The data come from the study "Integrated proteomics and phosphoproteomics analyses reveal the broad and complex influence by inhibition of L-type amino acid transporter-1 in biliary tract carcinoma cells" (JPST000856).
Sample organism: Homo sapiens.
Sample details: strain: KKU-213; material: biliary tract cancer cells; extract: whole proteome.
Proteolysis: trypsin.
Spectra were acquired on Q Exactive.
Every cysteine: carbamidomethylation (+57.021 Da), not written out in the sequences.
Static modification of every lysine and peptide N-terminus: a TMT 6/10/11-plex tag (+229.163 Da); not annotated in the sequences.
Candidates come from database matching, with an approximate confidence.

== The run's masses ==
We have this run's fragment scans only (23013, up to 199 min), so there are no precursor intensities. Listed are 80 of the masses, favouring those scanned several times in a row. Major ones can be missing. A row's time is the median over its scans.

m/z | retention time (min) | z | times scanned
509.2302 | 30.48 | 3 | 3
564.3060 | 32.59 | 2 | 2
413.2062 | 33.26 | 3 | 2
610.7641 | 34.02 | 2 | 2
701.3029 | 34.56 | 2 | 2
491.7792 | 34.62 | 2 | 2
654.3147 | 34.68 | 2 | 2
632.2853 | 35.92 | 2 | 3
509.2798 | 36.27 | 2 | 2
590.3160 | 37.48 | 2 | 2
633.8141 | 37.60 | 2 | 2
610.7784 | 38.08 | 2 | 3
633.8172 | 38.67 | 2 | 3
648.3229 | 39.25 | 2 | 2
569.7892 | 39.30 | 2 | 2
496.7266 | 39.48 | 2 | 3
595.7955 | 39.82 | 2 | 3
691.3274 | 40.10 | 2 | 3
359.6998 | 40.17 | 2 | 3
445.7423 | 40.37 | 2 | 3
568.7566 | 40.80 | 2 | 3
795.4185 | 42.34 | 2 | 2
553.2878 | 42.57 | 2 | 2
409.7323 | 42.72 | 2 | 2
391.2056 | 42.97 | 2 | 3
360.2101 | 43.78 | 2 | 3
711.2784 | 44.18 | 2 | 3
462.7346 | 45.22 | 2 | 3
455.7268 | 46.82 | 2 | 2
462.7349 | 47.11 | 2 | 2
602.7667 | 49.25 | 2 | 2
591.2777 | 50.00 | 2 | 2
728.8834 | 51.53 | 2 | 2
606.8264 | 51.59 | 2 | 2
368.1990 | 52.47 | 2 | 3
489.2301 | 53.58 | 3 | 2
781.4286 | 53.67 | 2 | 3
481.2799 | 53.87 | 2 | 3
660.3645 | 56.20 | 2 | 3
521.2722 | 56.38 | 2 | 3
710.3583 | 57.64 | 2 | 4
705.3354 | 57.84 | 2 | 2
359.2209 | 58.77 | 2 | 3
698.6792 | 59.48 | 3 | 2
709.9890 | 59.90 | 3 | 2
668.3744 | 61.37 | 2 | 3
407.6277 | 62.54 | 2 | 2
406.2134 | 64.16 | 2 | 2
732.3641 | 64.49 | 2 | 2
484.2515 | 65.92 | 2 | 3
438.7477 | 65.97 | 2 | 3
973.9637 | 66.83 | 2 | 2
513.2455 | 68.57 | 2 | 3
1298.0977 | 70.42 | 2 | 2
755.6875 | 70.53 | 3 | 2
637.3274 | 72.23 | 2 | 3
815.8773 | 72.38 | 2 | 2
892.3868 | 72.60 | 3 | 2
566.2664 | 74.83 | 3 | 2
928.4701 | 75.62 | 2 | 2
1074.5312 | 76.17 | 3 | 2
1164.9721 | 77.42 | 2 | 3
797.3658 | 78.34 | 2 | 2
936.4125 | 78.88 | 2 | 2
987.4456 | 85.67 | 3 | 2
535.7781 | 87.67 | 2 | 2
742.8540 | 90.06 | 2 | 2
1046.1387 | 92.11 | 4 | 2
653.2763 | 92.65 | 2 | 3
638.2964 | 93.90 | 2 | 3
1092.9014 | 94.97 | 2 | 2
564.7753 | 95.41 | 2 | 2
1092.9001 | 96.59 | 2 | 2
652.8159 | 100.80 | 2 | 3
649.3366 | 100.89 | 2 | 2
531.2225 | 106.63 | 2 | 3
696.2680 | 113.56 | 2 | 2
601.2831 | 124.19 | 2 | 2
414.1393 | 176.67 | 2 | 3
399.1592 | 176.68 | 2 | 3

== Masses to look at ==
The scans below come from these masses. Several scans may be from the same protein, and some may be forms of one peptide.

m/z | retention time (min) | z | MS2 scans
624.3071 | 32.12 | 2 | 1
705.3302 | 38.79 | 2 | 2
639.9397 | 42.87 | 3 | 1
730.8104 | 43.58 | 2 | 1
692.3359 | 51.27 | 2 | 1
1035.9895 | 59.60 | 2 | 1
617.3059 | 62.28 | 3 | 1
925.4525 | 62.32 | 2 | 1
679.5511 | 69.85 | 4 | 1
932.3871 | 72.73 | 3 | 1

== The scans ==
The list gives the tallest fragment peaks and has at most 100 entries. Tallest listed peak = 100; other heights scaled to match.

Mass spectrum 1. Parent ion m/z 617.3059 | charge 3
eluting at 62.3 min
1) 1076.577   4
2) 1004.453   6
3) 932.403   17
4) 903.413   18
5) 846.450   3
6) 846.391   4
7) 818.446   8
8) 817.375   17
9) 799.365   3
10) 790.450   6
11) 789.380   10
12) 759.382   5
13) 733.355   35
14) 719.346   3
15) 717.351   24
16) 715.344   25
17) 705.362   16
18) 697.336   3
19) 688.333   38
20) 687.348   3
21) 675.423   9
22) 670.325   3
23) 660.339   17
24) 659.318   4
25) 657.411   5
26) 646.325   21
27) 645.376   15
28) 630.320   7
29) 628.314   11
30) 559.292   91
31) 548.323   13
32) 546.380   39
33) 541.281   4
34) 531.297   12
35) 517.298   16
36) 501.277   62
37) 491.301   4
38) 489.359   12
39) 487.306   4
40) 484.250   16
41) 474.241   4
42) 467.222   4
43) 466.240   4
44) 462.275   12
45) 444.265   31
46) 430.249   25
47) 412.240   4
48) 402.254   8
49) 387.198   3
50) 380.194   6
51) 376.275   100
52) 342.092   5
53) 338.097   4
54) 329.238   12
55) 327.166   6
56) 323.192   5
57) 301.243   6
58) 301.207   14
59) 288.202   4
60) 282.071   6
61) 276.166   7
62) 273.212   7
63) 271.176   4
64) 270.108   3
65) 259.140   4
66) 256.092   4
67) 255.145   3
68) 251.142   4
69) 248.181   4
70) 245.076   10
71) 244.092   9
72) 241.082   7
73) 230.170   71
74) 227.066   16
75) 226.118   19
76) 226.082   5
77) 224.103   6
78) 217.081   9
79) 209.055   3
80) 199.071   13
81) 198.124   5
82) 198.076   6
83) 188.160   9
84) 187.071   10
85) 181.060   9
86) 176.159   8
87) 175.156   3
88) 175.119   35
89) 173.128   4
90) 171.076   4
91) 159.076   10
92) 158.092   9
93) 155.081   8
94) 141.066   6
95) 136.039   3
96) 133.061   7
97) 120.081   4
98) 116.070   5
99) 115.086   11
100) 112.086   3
Assignments: 376.275 is y1 +K; 489.359 is y2 +I; 546.380 is y3 +G; 675.423 is y4 +E; 790.450 is y5 +D; 301.207 is b1 +A; 430.249 is b2 +E; 559.292 is b3 +E; 688.333 is b4 +E; 817.375 is b5 +E; 932.403 is b6 +D; 657.411 is y4-H2O; 412.240 is b2-H2O; 541.281 is b3-H2O; 670.325 is b4-H2O; 799.365 is b5-H2O; 273.212 is a1; 402.254 is a2; 531.297 is a3; 660.339 is a4; 789.380 is a5; 230.170 is cleaved tag
Top candidate: AEEEEDQDEGIK
Chance of being right: 99%
Alternatives: none close

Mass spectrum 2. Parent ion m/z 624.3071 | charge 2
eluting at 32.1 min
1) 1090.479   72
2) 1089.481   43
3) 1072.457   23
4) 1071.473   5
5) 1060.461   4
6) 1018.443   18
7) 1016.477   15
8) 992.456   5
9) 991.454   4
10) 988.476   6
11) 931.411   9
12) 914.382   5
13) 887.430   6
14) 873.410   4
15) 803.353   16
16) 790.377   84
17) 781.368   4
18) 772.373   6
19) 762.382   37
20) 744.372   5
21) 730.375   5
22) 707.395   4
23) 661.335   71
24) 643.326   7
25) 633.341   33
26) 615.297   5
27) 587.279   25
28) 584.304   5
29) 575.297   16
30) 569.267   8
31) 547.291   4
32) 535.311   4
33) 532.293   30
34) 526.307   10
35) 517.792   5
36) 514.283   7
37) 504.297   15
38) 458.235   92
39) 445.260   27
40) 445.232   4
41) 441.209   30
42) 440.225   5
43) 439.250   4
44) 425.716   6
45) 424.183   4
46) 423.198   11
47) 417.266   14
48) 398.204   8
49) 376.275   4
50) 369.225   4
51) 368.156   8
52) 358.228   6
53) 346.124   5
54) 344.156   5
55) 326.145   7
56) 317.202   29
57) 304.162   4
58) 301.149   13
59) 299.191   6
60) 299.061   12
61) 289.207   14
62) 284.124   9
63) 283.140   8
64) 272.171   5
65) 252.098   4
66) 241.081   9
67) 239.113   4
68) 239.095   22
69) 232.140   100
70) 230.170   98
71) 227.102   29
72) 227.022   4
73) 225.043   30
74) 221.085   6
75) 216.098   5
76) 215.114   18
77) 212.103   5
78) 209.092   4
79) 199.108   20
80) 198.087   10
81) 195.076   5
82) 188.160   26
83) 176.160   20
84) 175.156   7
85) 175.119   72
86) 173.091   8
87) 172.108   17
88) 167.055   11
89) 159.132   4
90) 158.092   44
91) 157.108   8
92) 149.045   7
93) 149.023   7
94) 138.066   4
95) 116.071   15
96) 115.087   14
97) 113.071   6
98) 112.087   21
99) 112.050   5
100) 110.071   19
Assignments: 175.119 is y1 +R; 232.140 is y2 +G; 458.235 is y4 +PE; 587.279 is y5 +E; 803.353 is y7 +SE; 931.411 is y8 +Q; 317.202 is b1 +S; 445.260 is b2 +Q; 532.293 is b3 +S; 661.335 is b4 +E; 790.377 is b5 +E; 887.430 is b6 +P; 1016.477 is b7 +E; 157.108 is y1-H2O; 158.092 is y1-NH3; 215.114 is y2-NH3; 344.156 is y3-NH3; 440.225 is y4-H2O; 441.209 is y4-NH3; 569.267 is y5-H2O; 914.382 is y8-NH3; 514.283 is b3-H2O; 643.326 is b4-H2O; 772.373 is b5-H2O; 289.207 is a1; 417.266 is a2; 504.297 is a3; 633.341 is a4; 762.382 is a5; 988.476 is a7; 615.297 is p-H2O++; 198.087 is internal QS-H2O; 199.108 is internal EP-CO; 209.092 is internal EP-H2O; 216.098 is internal QS; 227.102 is internal EP; 284.124 is internal PEG; 346.124 is internal SEE; 112.087 is immonium R-NH3; 230.170 is cleaved tag
Top candidate: SQSEEPEGR
Chance of being right: 99%
Alternatives: none close

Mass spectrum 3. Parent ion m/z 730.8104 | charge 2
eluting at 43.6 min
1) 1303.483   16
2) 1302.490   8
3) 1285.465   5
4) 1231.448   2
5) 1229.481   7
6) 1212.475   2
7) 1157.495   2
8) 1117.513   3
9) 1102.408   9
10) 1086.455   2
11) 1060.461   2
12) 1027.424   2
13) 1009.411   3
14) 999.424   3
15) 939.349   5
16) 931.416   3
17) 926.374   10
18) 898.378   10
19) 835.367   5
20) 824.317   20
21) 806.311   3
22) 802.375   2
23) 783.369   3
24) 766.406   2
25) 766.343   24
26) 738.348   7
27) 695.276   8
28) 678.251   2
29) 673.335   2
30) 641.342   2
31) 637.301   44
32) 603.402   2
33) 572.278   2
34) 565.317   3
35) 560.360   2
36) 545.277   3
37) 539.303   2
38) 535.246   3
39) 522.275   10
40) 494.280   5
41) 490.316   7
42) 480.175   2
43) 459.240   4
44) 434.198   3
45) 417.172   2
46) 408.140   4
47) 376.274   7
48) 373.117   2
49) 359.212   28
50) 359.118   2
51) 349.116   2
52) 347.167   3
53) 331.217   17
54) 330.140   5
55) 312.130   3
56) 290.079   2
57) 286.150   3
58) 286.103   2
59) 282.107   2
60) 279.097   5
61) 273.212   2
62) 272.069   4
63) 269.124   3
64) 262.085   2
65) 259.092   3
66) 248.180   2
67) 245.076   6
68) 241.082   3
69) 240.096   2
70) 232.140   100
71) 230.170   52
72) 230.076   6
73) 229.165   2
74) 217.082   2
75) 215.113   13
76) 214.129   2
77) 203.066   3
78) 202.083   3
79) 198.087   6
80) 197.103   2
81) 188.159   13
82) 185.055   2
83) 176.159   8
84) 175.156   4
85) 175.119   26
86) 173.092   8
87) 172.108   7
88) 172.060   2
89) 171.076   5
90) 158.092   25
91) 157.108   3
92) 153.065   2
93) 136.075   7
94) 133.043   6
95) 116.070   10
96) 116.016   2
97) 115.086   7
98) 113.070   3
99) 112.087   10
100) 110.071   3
Assignments: 175.119 is y1 +R; 232.140 is y2 +G; 347.167 is y3 +D; 434.198 is y4 +S; 535.246 is y5 +T; 695.276 is y6 +C; 824.317 is y7 +E; 939.349 is y8 +D; 1102.408 is y9 +Y; 359.212 is b1 +E; 522.275 is b2 +Y; 637.301 is b3 +D; 766.343 is b4 +E; 926.374 is b5 +C; 1027.424 is b6 +T; 1229.481 is b8 +SD; 157.108 is y1-H2O; 158.092 is y1-NH3; 214.129 is y2-H2O; 215.113 is y2-NH3; 330.140 is y3-NH3; 417.172 is y4-NH3; 678.251 is y6-NH3; 806.311 is y7-H2O; 1009.411 is b6-H2O; 331.217 is a1; 494.280 is a2; 738.348 is a4; 898.378 is a5; 999.424 is a6; 185.055 is internal SD-H2O; 203.066 is internal SD; 217.082 is internal DE-CO; 245.076 is internal DE; 262.085 is internal CT; 272.069 is internal EC-H2O; 279.097 is internal YD; 290.079 is internal EC; 349.116 is internal CTS; 408.140 is internal YDE; 112.087 is immonium R-NH3; 133.043 is immonium C(cam); 136.075 is immonium Y; 230.170 is cleaved tag
Top candidate: EYDECTSDGR
Chance of being right: 99%
Alternatives: none close

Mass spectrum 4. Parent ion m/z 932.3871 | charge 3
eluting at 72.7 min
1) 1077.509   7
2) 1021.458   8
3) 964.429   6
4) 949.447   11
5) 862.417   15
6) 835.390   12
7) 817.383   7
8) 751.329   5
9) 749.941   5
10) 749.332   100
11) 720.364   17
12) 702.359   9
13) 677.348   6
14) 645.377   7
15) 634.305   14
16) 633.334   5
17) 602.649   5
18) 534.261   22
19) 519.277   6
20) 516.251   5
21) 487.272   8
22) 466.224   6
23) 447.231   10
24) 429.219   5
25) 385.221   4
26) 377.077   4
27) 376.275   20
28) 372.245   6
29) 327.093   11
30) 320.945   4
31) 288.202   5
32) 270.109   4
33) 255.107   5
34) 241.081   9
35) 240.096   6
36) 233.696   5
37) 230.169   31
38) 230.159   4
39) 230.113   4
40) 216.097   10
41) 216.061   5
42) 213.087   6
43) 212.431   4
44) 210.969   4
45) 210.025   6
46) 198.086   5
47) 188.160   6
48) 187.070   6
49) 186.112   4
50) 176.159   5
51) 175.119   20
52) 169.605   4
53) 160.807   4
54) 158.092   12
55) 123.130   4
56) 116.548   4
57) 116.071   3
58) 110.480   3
Assignments: 175.119 is y1 +R; 447.231 is y4 +GSQ; 534.261 is y5 +S; 633.334 is y6 +V; 720.364 is y7 +S; 835.390 is y8 +D; 964.429 is y9 +E; 1021.458 is y10 +G; 519.277 is b3 +GTM; 634.305 is b4 +D; 749.332 is b5 +D; 862.417 is b6 +I; 949.447 is b7 +S; 1077.509 is b8 +Q; 158.092 is y1-NH3; 429.219 is y4-H2O; 516.251 is y5-H2O; 702.359 is y7-H2O; 817.383 is y8-H2O; 187.070 is internal EG; 198.086 is internal SQ-H2O; 216.097 is internal SQ; 230.169 is cleaved tag
Top candidate: GTMDDISQEEGS(+79.97)SQGEDSVSGSQR
Chance of being right: 50%
Alternatives: GTMDDISQEEGSS(+79.97)QGEDSVSGSQR 45%

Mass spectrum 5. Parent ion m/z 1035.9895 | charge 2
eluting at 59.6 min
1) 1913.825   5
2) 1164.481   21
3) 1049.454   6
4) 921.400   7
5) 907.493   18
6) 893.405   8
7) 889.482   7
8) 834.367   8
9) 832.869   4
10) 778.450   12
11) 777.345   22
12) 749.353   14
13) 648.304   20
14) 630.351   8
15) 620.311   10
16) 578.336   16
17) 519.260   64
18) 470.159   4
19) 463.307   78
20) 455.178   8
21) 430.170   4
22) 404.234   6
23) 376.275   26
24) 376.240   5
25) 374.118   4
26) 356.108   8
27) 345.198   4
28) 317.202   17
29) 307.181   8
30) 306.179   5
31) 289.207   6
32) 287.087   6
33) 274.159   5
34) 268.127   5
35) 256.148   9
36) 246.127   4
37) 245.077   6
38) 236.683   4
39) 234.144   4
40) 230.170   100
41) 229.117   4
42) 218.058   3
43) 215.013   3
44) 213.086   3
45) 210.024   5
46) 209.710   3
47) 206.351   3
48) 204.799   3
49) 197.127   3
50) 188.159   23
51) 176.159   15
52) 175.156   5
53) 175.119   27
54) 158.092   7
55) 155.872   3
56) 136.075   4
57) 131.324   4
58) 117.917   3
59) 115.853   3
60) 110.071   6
Assignments: 376.275 is y1 +K; 463.307 is y2 +S; 578.336 is y3 +D; 778.450 is y5 +SL; 907.493 is y6 +E; 317.202 is b1 +S; 404.234 is b2 +S; 519.260 is b3 +D; 648.304 is b4 +E; 777.345 is b5 +E; 834.367 is b6 +G; 921.400 is b7 +S; 1049.454 is b8 +Q; 1164.481 is b9 +D; 889.482 is y6-H2O; 289.207 is a1; 376.240 is a2; 620.311 is a4; 749.353 is a5; 893.405 is a7; 229.117 is internal LD; 245.077 is internal DE; 356.108 is internal DEE-H2O; 374.118 is internal DEE; 230.170 is cleaved tag
Top candidate: SSDEEGSQDESLDSK
Chance of being right: 99%
Alternatives: none close

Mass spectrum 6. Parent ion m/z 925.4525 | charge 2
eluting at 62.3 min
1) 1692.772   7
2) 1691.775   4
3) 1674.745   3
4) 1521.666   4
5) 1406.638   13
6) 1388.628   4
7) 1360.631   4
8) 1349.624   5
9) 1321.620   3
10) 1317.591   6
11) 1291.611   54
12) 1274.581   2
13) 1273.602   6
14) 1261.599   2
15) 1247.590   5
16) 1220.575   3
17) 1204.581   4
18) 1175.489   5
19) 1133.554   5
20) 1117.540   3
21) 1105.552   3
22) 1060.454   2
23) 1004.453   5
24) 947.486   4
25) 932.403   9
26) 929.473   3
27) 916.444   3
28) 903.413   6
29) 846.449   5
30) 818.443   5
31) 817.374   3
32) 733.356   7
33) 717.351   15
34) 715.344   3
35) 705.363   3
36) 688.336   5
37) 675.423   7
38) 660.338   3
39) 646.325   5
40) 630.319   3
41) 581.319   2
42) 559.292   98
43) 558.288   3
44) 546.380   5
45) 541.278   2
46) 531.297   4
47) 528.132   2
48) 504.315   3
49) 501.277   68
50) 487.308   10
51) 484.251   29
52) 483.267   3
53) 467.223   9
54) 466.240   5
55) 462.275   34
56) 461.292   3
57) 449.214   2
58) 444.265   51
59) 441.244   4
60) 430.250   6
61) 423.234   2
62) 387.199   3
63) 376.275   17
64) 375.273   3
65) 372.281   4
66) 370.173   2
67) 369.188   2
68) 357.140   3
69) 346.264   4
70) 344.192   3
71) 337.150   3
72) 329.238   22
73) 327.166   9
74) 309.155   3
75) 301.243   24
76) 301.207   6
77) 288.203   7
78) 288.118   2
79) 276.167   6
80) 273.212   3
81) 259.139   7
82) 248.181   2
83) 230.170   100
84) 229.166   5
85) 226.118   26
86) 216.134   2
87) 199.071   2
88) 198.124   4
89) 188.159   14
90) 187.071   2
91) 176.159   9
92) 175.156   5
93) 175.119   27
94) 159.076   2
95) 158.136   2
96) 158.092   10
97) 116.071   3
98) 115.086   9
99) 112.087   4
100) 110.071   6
Same neutral mass as scan 1, at another charge and at about the same time. Shared peaks include scan 1's b2, b3, b4, b5, b6, y1, y3 and y4.
Assignments: 376.275 is y1 +K; 546.380 is y3 +GI; 675.423 is y4 +E; 1291.611 is y9; 301.207 is b1 +A; 430.250 is b2 +E; 559.292 is b3 +E; 688.336 is b4 +E; 817.374 is b5 +E; 932.403 is b6 +D; 1060.454 is b7 +Q; 1175.489 is b8 +D; 1273.602 is y9-H2O; 541.278 is b3-H2O; 273.212 is a1; 531.297 is a3; 660.338 is a4; 916.444 is p-H2O++; 230.170 is cleaved tag
Top candidate: AEEEEDQDEGIK
Chance of being right: 90%
Alternatives: none close

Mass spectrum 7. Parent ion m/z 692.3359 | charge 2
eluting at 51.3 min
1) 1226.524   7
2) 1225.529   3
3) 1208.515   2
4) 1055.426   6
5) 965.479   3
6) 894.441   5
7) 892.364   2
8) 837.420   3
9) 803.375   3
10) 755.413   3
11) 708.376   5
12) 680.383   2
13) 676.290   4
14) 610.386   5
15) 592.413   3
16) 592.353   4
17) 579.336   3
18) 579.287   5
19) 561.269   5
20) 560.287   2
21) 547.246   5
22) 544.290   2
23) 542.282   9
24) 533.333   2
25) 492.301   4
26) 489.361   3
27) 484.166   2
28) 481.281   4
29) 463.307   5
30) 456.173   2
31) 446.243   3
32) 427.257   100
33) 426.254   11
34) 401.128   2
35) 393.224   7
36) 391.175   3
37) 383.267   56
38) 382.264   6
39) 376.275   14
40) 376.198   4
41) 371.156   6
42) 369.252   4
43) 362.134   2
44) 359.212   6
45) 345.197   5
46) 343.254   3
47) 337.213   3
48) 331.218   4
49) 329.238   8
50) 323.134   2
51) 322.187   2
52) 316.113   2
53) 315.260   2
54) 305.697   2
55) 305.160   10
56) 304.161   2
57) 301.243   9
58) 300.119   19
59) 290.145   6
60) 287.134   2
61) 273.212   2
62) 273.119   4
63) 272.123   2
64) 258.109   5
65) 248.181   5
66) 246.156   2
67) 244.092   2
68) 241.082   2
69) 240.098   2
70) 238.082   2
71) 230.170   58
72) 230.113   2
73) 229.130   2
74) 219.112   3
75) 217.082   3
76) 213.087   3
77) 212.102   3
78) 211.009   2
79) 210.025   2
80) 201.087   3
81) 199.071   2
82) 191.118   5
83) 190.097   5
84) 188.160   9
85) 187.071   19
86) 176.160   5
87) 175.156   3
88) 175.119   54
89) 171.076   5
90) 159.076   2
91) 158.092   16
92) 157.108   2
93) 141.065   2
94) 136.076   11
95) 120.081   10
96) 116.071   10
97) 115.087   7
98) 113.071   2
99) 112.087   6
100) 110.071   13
Assignments: 175.119 is y1 +R; 290.145 is y2 +D; 547.246 is y5 +GAE; 676.290 is y6 +E; 892.364 is y8 +SE; 1055.426 is y9 +Y; 329.238 is b1 +V; 492.301 is b2 +Y; 579.336 is b3 +S; 708.376 is b4 +E; 837.420 is b5 +E; 894.441 is b6 +G; 965.479 is b7 +A; 157.108 is y1-H2O; 158.092 is y1-NH3; 273.119 is y2-NH3; 301.243 is a1; 680.383 is a4; 240.098 is internal EGA-H2O; 258.109 is internal EGA; 316.113 is internal EEG; 112.087 is immonium R-NH3; 136.076 is immonium Y; 230.170 is cleaved tag
Top candidate: VYSEEGAEDR
Chance of being right: 99%
Alternatives: none close

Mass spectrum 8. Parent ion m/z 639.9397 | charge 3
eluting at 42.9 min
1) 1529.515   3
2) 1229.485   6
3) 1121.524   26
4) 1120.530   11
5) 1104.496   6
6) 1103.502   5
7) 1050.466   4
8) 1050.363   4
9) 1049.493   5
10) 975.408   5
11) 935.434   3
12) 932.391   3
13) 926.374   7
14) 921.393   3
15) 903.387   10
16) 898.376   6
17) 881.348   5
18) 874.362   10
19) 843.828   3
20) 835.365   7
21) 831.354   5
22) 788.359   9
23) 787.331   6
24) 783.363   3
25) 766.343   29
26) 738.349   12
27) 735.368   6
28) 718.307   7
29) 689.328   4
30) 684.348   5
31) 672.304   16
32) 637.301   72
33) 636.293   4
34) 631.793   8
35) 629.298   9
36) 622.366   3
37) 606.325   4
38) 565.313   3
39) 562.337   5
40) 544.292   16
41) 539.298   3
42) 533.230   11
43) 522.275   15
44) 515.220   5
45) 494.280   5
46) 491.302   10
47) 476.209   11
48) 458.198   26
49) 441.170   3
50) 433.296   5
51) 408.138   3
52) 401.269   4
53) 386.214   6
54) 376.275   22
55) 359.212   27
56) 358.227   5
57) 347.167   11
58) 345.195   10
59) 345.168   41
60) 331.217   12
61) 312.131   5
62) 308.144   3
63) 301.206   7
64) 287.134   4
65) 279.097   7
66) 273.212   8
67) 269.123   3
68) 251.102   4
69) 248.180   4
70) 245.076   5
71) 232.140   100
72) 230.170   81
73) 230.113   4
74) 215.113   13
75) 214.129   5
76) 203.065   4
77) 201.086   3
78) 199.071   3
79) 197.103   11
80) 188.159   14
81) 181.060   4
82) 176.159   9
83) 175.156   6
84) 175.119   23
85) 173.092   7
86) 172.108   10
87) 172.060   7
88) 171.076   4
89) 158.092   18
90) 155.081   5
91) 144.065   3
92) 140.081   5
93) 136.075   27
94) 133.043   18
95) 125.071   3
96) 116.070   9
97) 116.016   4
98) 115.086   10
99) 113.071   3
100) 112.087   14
Against scan 3, this peptide measures about 457.19 Da heavier. Recurring here: that scan's b2, b3, b4, b5, b8, y1, y2 and y3.
Assignments: 175.119 is y1 +R; 232.140 is y2 +G; 347.167 is y3 +D; 476.209 is y4 +E; 689.328 is y6 +GR; 345.168 is y6++; 359.212 is b1 +E; 522.275 is b2 +Y; 637.301 is b3 +D; 766.343 is b4 +E; 926.374 is b5 +C; 1229.485 is b8 +TSD; 158.092 is y1-NH3; 214.129 is y2-H2O; 215.113 is y2-NH3; 458.198 is y4-H2O; 308.144 is y5-NH3++; 672.304 is y6-NH3; 787.331 is y7-NH3; 874.362 is y8-NH3; 975.408 is y9-NH3; 331.217 is a1; 494.280 is a2; 738.349 is a4; 898.376 is a5; 203.065 is internal SD; 245.076 is internal DE; 251.102 is internal YD-CO; 279.097 is internal YD; 408.138 is internal YDE; 112.087 is immonium R-NH3; 133.043 is immonium C(cam); 136.075 is immonium Y; 230.170 is cleaved tag
Top candidate: EYDECTSDGREDGR
Chance of being right: 99%
Alternatives: none close

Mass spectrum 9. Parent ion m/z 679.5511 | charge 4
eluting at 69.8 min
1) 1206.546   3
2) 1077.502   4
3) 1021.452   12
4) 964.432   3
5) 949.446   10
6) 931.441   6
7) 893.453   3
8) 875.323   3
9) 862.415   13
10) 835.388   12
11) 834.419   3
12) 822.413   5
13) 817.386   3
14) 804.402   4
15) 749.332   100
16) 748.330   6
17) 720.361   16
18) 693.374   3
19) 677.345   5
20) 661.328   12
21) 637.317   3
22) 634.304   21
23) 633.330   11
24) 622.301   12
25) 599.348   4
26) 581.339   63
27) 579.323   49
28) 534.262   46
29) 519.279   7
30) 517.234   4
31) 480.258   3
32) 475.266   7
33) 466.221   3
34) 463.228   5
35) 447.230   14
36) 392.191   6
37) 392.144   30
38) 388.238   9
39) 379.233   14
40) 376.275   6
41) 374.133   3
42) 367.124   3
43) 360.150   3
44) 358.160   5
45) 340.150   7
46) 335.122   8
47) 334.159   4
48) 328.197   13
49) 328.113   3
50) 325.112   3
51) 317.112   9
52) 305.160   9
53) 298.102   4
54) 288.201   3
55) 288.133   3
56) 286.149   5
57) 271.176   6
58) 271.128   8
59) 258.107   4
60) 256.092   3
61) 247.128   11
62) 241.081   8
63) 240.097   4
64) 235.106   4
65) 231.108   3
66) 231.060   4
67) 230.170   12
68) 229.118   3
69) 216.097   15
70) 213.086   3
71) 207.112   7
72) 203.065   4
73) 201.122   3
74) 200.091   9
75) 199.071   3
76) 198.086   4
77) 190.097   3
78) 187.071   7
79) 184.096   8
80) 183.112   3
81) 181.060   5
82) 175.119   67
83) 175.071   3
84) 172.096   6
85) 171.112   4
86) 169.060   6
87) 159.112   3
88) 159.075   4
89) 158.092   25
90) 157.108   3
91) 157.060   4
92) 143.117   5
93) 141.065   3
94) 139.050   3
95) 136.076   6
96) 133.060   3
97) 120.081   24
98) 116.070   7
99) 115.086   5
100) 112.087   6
Assignments: 175.119 is y1 +R; 447.230 is y4 +GSQ; 534.262 is y5 +S; 633.330 is y6 +V; 720.361 is y7 +S; 835.388 is y8 +D; 964.432 is y9 +E; 1021.452 is y10 +G; 388.238 is b2 +GT; 519.279 is b3 +M; 634.304 is b4 +D; 749.332 is b5 +D; 862.415 is b6 +I; 949.446 is b7 +S; 1077.502 is b8 +Q; 1206.546 is b9 +E; 157.108 is y1-H2O; 158.092 is y1-NH3; 286.149 is y2-NH3; 517.234 is y5-NH3; 931.441 is b7-H2O; 834.419 is a6; 157.060 is internal SS-H2O; 159.075 is internal EG-CO; 169.060 is internal EG-H2O; 175.071 is internal SS; 183.112 is internal IS-H2O; 187.071 is internal EG; 198.086 is internal SQ-H2O; 201.122 is internal IS; 203.065 is internal DS; 216.097 is internal SQ; 229.118 is internal DI; 231.060 is internal DD; 240.097 is internal QE-H2O; 258.107 is internal QE; 360.150 is internal GSSQ; 112.087 is immonium R-NH3; 230.170 is cleaved tag
Top candidate: GTMDDISQEEGSSQGEDSVSGSQR
Chance of being right: 99%
Alternatives: none close

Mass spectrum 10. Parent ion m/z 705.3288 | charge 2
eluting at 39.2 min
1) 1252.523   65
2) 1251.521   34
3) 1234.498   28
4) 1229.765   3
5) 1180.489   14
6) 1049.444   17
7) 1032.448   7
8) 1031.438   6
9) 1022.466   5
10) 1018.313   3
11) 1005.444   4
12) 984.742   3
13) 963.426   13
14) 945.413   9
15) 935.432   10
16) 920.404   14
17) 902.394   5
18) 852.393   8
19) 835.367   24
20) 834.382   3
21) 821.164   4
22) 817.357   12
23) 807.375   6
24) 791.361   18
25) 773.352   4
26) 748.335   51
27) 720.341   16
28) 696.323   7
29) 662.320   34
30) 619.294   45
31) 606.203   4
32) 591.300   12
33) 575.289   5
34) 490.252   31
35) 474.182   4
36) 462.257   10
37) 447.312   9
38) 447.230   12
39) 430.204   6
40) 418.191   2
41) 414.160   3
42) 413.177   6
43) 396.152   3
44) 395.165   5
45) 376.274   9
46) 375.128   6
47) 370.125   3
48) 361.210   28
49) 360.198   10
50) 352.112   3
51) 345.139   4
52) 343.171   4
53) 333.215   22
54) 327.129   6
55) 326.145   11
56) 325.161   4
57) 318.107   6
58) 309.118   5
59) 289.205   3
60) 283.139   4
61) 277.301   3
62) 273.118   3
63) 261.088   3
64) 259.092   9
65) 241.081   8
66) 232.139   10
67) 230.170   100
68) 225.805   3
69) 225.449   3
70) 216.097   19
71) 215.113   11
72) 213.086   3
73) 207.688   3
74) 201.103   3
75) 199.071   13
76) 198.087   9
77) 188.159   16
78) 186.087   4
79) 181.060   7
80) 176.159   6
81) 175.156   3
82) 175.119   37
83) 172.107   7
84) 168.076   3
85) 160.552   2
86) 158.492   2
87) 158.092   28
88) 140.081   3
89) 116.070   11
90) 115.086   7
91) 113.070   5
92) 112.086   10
Assignments: 175.119 is y1 +R; 232.139 is y2 +G; 360.198 is y3 +Q; 447.230 is y4 +S; 575.289 is y5 +Q; 662.320 is y6 +S; 791.361 is y7 +E; 920.404 is y8 +E; 1049.444 is y9 +E; 361.210 is b1 +M; 490.252 is b2 +E; 619.294 is b3 +E; 748.335 is b4 +E; 835.367 is b5 +S; 963.426 is b6 +Q; 158.092 is y1-NH3; 215.113 is y2-NH3; 343.171 is y3-NH3; 430.204 is y4-NH3; 773.352 is y7-H2O; 902.394 is y8-H2O; 1031.438 is y9-H2O; 817.357 is b5-H2O; 945.413 is b6-H2O; 1032.448 is b7-H2O; 333.215 is a1; 462.257 is a2; 591.300 is a3; 720.341 is a4; 807.375 is a5; 935.432 is a6; 696.323 is p-H2O++; 186.087 is internal QG; 198.087 is internal SQ-H2O; 216.097 is internal SQ; 241.081 is internal EE-H2O; 259.092 is internal EE; 273.118 is internal SQG; 327.129 is internal ESQ-H2O; 345.139 is internal ESQ; 474.182 is internal EESQ; 112.086 is immonium R-NH3; 230.170 is cleaved tag
Top candidate: MEEESQSQGR
Chance of being right: 99%
Alternatives: none close

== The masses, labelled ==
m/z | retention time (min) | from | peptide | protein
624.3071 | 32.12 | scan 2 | SQSEEPEGR | NECTIN4
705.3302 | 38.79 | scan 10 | MEEESQSQGR | SMC1A
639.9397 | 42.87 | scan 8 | EYDECTSDGREDGR | SEL1L
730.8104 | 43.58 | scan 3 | EYDECTSDGR | SEL1L
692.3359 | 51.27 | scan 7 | VYSEEGAEDR | SMC1A
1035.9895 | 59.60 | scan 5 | SSDEEGSQDESLDSK | SEL1L
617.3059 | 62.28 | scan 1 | AEEEEDQDEGIK | NECTIN4 (or a close relative)
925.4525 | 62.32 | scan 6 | AEEEEDQDEGIK | NECTIN4 (or a close relative)
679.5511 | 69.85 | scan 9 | GTMDDISQEEGSSQGEDSVSGSQR | SMC1A
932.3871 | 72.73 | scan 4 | GTMDDISQEEGS(+79.97)SQGEDSVSGSQR (site uncertain) | SMC1A

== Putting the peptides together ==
- Scans 1, 2 and 6: 2 peptides of Isoform 2 of Nectin-4 (NECTIN4, Q96NY8-2). These scans cover residues 144-152 and 177-188 of its 219 residues. 1 of the peptides could also come from a close relative.
- Scans 3, 5 and 8: 3 peptides of Protein sel-1 homolog 1 (SEL1L, Q9UBV2). These scans cover residues 22-36 and 137-150 of its 794 residues.
- Scans 4, 7, 9 and 10: 3 peptides of Structural maintenance of chromosomes protein 1A (SMC1A, Q14683). These scans cover residues 83-92, 354-363 and 945-968 of its 1233 residues.